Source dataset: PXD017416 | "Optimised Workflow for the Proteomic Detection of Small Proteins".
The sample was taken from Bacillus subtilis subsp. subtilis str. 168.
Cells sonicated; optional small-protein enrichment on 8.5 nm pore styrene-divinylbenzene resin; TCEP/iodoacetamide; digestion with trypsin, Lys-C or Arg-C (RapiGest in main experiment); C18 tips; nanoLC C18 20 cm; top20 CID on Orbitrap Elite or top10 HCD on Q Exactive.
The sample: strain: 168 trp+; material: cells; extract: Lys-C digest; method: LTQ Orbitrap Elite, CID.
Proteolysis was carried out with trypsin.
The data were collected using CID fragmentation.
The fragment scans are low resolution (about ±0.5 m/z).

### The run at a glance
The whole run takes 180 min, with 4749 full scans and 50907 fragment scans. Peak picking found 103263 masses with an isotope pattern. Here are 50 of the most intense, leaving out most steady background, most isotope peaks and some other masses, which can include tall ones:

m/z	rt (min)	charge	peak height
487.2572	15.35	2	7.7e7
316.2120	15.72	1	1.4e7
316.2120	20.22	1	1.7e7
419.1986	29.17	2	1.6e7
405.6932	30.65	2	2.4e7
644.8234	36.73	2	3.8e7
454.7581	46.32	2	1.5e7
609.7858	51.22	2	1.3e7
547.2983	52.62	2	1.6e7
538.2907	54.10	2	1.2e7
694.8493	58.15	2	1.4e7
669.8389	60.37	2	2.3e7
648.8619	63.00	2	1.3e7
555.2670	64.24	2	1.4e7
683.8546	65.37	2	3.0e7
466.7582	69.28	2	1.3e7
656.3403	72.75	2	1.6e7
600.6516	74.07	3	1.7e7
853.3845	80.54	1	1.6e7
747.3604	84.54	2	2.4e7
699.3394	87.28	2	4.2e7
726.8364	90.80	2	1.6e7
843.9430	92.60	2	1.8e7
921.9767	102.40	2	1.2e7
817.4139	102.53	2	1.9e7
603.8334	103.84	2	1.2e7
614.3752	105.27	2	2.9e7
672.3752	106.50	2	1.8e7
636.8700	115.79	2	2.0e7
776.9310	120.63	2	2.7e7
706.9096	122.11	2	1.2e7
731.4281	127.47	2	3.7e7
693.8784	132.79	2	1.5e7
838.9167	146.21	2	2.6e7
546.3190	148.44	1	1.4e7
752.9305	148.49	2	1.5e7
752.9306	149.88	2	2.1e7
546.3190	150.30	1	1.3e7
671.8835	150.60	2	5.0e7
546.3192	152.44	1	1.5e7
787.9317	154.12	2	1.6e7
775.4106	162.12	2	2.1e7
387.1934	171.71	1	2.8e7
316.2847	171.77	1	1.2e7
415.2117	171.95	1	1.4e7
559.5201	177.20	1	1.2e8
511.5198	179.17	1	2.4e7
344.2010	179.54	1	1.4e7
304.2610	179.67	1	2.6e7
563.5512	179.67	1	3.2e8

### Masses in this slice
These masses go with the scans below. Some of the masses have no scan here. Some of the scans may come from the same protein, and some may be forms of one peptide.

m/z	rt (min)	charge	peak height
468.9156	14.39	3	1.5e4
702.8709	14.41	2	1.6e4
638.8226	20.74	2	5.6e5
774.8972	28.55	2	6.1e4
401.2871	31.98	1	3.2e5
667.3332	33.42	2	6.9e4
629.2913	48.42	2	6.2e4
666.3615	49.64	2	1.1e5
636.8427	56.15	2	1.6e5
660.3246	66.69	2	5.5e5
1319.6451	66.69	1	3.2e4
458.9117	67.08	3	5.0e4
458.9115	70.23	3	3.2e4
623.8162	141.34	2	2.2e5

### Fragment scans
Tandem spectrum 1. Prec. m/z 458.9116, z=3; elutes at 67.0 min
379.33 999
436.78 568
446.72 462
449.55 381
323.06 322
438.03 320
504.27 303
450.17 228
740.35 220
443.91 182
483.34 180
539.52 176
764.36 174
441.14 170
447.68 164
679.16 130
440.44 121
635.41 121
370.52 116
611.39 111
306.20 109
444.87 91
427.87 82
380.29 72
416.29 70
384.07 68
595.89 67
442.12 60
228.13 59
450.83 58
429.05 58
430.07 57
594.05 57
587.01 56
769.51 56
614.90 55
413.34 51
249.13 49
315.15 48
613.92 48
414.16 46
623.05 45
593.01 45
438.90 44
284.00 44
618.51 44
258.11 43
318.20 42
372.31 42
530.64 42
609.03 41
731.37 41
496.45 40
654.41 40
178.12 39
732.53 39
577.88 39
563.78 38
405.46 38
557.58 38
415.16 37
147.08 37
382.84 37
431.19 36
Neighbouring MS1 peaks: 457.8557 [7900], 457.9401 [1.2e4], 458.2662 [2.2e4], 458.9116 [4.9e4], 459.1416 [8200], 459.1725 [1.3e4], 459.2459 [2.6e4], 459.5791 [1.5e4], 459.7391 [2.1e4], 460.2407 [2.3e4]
Putative peptide: IAQAVQEMWK(+43.01)K
Certainty: low
Alternative assignments: LAQAVQEMWK(+43.01)K (very low)
Assignments for the leading candidate:
y1: 147.08
y3: 504.27
y4: 635.41
y5: 764.36
y5++: 382.84
y6++: 446.72
y7++: 496.45
y9++: 595.89
b5: 483.34
b6: 611.39
b6++: 306.20
b7: 740.35
b7++: 370.52
b10++: 614.90

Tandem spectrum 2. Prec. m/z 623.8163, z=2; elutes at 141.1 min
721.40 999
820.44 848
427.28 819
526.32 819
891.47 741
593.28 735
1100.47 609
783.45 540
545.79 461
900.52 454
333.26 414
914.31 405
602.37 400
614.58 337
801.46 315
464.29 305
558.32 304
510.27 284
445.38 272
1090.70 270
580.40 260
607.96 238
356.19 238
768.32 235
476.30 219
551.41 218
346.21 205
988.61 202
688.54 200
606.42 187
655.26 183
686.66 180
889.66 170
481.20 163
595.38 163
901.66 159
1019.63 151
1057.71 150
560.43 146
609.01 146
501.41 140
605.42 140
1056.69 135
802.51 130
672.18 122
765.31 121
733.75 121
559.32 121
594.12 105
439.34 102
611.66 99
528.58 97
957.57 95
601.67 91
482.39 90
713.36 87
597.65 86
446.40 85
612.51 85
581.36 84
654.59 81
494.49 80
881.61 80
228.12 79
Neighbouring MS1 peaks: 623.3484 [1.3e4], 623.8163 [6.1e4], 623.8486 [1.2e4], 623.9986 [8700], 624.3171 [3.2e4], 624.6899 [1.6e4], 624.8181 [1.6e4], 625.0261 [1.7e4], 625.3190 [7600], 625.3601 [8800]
Putative peptide: (+43.01)-IAQAVQEMWK
Certainty: low
Alternative assignments: (+43.01)-LAQAVQEMWK (very low)
Assignments for the leading candidate:
y2: 333.26
y3: 464.29
y4: 593.28
y5: 721.40
y6: 820.44
y7: 891.47
y8: 1019.63
y8++: 510.27
y9: 1090.70
y9++: 545.79
b2: 228.12
b3: 356.19
b4: 427.28
b5: 526.32
b7: 783.45
b9: 1100.47
prec-H2O++: 614.58
y4 M+1: 594.12

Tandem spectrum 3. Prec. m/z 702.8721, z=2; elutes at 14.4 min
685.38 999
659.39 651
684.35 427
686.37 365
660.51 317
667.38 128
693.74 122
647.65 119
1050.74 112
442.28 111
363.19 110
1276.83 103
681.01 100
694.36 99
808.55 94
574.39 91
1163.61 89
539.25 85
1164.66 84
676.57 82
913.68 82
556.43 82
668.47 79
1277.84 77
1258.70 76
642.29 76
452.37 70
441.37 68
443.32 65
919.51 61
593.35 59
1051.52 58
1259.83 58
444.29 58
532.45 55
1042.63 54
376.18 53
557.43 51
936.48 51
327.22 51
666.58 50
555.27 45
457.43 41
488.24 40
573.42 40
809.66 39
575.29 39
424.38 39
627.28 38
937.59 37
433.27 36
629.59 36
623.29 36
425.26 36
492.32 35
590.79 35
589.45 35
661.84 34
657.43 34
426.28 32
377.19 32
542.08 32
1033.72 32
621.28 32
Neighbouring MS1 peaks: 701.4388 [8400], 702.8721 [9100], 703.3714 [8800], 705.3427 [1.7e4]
Putative peptide: KLLNQSQTETDK
Certainty: high
Alternative assignments: none
Assignments:
y3: 363.19
y4: 492.32
y5: 593.35
y7: 808.55
y8: 936.48
y9: 1050.74
y10: 1163.61
y11: 1276.83
b6: 684.35
b8: 913.68
b9: 1042.63
y8-NH3: 919.51
b4-NH3: 452.37
b6-H2O: 666.58
b6-NH3: 667.38
a4: 441.37
prec-H2O++: 693.74
y7 M+1: 809.66
y8 M+1: 937.59
y11 M+1: 1277.84

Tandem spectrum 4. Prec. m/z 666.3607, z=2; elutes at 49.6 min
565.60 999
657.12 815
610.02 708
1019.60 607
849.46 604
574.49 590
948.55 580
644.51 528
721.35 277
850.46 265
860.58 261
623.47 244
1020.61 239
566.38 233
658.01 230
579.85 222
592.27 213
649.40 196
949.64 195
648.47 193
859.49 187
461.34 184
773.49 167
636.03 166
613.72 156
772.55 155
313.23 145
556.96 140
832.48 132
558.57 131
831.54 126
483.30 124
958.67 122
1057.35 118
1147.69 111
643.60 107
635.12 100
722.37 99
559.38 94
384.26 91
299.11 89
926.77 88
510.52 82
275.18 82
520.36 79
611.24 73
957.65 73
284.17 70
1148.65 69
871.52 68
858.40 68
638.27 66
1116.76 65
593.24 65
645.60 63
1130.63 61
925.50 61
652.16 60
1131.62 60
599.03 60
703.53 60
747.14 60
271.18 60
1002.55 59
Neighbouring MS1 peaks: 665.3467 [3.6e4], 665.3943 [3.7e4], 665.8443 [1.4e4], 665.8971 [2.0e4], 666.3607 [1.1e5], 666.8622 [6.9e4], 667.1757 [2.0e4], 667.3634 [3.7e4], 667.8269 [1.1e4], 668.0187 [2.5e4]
Putative peptide: IAQAVQEMWKK
Certainty: low
Alternative assignments: LAQAVQEMWKK (low)
Assignments for the leading candidate:
y2: 275.18
y3: 461.34
y4: 592.27
y5: 721.35
y6: 849.46
y7: 948.55
y8: 1019.60
y8++: 510.52
y9: 1147.69
y9++: 574.49
y10++: 610.02
b3: 313.23
b4: 384.26
b5: 483.30
b8: 871.52
y5-H2O: 703.53
y6-NH3: 832.48
y8-NH3: 1002.55
y9-NH3: 1130.63
prec-H2O++: 657.12
y4 M+1: 593.24
y6 M+1: 850.46
y7 M+1: 949.64
y8 M+1: 1020.61
y9 M+1: 1148.65

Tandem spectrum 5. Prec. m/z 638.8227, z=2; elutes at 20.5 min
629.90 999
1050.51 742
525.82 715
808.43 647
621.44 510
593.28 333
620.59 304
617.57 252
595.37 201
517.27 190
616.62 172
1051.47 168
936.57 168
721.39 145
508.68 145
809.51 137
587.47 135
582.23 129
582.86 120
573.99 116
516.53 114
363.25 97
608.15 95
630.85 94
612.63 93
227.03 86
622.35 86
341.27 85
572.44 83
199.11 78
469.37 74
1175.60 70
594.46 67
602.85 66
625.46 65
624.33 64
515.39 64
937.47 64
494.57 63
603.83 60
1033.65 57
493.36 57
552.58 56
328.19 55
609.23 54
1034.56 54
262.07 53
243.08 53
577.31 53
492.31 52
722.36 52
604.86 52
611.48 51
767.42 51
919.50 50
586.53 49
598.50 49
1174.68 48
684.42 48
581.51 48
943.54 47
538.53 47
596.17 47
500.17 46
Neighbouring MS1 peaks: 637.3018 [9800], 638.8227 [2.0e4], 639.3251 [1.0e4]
Compared with scan 3, this peptide measures about 128.10 Da lighter. Shared peaks include that scan's y3, y4, y5, y7, y8 and y9.
Putative peptide: LLNQSQTETDK
Certainty: high
Alternative assignments: none
Assignments:
y2: 262.07
y3: 363.25
y4: 492.31
y5: 593.28
y6: 721.39
y7: 808.43
y8: 936.57
y9: 1050.51
y9++: 525.82
y10++: 582.23
b3: 341.27
b4: 469.37
b6: 684.42
y8-NH3: 919.50
b7-H2O: 767.42
prec-H2O++: 629.90
y5 M+1: 594.46
y6 M+1: 722.36
y7 M+1: 809.51
y8 M+1: 937.47
y9 M+1: 1051.47

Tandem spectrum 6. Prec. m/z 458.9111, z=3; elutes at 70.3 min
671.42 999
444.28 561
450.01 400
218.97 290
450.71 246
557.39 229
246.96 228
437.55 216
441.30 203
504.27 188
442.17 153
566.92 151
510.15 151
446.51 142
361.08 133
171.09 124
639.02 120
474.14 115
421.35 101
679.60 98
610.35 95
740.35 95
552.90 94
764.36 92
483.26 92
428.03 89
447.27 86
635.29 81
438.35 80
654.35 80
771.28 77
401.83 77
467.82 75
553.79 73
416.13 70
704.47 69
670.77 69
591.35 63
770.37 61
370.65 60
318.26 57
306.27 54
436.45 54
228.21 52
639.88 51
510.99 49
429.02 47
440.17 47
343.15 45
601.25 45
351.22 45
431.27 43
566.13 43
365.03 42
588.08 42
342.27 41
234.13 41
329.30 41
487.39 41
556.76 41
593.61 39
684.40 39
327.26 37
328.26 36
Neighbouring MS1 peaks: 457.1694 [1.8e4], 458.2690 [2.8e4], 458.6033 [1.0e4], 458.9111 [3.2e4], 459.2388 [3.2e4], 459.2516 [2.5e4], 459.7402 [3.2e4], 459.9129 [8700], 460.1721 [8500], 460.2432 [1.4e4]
Putative peptide: IAQAVQEMWK(+43.01)K
Certainty: very low
Alternative assignments: LAQAVQEMWK(+43.01)K (very low)
Assignments for the leading candidate:
y3: 504.27
y4: 635.29
y5: 764.36
y10+++: 421.35
b5: 483.26
b7: 740.35

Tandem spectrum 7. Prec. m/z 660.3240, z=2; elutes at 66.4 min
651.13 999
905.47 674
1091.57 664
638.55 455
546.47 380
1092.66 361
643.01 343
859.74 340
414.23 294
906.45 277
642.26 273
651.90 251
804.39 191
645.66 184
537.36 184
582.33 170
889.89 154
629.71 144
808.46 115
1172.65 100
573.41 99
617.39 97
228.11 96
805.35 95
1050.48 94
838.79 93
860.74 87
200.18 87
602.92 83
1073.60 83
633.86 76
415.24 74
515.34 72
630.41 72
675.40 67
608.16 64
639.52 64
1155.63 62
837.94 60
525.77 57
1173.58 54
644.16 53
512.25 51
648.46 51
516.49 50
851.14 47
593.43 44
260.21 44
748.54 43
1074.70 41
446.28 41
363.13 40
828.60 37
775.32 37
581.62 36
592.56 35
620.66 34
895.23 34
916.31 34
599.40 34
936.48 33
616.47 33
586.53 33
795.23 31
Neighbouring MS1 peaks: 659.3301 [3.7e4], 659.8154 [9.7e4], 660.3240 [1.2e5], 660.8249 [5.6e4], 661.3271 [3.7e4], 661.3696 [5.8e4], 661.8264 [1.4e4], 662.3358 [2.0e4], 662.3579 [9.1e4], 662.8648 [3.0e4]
Putative peptide: NLWTENDEGIK as its M+1 isotope
Certainty: fairly high
Alternative assignments: none
Assignments:
y2: 260.21
y4: 446.28
y6: 675.40
y7: 804.39
y8: 905.47
y9: 1091.57
y9++: 546.47
y10++: 602.92
b2: 228.11
b3: 414.23
b4: 515.34
b10: 1172.65
y9-H2O: 1073.60
y9-H2O++: 537.36
b10-NH3: 1155.63
a2: 200.18
prec-H2O++: 651.13
b3 M+1: 415.24
y7 M+1: 805.35
y8 M+1: 906.45
y9-H2O M+1: 1074.70
y9 M+1: 1092.66
b10 M+1: 1173.58

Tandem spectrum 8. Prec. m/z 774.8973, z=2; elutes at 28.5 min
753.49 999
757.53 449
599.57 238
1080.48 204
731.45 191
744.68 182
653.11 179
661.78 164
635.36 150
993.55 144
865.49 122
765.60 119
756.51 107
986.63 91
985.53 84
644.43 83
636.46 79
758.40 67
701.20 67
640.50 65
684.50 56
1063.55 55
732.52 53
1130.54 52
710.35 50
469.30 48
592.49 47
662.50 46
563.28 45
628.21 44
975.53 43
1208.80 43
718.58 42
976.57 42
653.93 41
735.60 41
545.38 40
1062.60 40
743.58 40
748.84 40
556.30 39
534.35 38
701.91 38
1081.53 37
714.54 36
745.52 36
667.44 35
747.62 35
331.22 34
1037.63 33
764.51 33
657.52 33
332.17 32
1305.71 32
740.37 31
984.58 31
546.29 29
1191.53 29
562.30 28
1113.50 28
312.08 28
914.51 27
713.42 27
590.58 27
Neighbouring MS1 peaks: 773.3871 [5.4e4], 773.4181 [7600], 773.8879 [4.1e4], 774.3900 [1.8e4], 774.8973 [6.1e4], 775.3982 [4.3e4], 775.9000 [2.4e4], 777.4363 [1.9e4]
Compared with scan 5, the neutral mass is about 272.15 Da heavier. Recurring here: that scan's b4 and b6. Shifted by that mass: scan 5's y2 to 534.35 (y4 here), y3 to 635.36 (y5 here), y4 to 764.51 (y6 here), y5 to 865.49 (y7 here), y6 to 993.55 (y8 here).
Putative peptide: LLNQSQTETDK(+43.01)TK
Certainty: fairly high
Alternative assignments: none
Assignments:
y4: 534.35
y5: 635.36
y6: 764.51
y7: 865.49
y8: 993.55
y9: 1080.48
y11++: 661.78
b4: 469.30
b5: 556.30
b6: 684.50
b8: 914.51
b10: 1130.54
y8-H2O: 975.53
y9-H2O: 1062.60
y9-NH3: 1063.55
y10-NH3: 1191.53
y11-NH3: 1305.71
y11-H2O++: 653.11
b6-NH3: 667.44
b10-NH3: 1113.50
a7: 757.53
y5 M+1: 636.46
y9 M+1: 1081.53

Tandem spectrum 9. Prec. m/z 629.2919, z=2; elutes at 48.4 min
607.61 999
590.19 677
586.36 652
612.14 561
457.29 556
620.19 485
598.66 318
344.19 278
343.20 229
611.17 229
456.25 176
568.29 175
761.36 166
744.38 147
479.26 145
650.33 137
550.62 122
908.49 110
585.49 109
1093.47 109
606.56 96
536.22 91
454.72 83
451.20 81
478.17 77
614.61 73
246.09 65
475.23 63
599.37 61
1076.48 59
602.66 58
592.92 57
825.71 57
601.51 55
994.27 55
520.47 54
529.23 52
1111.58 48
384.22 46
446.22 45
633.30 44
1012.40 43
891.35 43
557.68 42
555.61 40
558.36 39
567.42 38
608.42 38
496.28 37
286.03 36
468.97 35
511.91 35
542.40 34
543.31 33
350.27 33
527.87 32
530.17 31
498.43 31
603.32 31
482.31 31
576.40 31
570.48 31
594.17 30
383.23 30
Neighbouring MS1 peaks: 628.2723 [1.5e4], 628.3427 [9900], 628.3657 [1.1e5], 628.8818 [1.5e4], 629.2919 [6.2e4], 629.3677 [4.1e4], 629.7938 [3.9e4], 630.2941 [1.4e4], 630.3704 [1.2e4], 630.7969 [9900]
Putative peptide: EGYFK(+43.01)DNDVK
Certainty: fairly high
Alternative assignments: none
Assignments:
y2: 246.09
y4: 475.23
y5: 590.19
y6: 761.36
y7: 908.49
y7++: 454.72
y8++: 536.22
b3: 350.27
b8: 1012.40
y3-H2O: 343.20
y3-NH3: 344.19
y4-H2O: 457.29
y6-NH3: 744.38
y7-NH3: 891.35
b4-H2O: 479.26
b5-H2O: 650.33
b8-H2O: 994.27
b9-H2O: 1093.47
prec-H2O++: 620.19

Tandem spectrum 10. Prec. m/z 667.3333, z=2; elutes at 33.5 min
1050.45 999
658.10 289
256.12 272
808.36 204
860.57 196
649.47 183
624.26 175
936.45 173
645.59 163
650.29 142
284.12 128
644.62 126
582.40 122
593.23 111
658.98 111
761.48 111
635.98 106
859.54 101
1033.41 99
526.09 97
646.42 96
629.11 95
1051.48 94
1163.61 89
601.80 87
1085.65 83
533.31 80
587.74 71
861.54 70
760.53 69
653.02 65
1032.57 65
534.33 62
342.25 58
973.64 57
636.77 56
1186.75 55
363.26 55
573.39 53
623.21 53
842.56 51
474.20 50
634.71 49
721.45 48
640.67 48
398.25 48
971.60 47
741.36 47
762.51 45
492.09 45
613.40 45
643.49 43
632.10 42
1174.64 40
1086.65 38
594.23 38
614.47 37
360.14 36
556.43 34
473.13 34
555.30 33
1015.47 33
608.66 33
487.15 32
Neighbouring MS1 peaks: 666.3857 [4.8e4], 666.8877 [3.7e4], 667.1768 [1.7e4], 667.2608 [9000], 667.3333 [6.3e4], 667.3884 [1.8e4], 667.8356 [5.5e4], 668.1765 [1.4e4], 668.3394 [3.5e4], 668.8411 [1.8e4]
Relative to scan 5, the neutral mass is about 57.02 Da heavier. Recurring here: scan 5's y3, y4, y5, y6, y7, y8, y9 and y10++. Shifted by that mass: scan 5's b3 to 398.25, b6 to 741.36.
Putative peptide: (+57.02)-LLNQSQTETDK
Certainty: fairly high
Alternative assignments: none
Assignments:
y3: 363.26
y4: 492.09
y5: 593.23
y6: 721.45
y7: 808.36
y8: 936.45
y9: 1050.45
y10: 1163.61
y10++: 582.40
b2: 284.12
b3: 398.25
b5: 613.40
b6: 741.36
b7: 842.56
b8: 971.60
y4-H2O: 474.20
y9-NH3: 1033.41
a2: 256.12
b4 or y9++: 526.09
y5 M+1: 594.23
y9 M+1: 1051.48

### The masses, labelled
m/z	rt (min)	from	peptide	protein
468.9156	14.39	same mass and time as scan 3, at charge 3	KLLNQSQTETDK	oppA
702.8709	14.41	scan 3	KLLNQSQTETDK	oppA
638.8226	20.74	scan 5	LLNQSQTETDK	oppA
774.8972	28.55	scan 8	LLNQSQTETDK(+43.01)TK	oppA
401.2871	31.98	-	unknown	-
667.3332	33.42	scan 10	(+57.02)-LLNQSQTETDK	oppA
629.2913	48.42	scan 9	EGYFK(+43.01)DNDVK	oppA
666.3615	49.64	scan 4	IAQAVQEMWKK (I or L uncertain)	oppA
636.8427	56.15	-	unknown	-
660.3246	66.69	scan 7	NLWTENDEGIK as its M+1 isotope	-
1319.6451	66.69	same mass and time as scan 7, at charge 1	NLWTENDEGIK as its M+1 isotope	-
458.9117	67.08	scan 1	IAQAVQEMWK(+43.01)K (I or L uncertain)	oppA
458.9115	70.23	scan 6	IAQAVQEMWK(+43.01)K (only a guess)	oppA, if the peptide is right
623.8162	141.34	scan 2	(+43.01)-IAQAVQEMWK (I or L uncertain)	oppA

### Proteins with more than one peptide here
- Scans 1, 2, 3, 4, 5, 8, 9 and 10: 6 peptides of Oligopeptide-binding protein OppA (oppA, P24141). These scans cover residues 358-367, 404-414 and 479-492 of its 545 residues. Scan 6 may belong here too.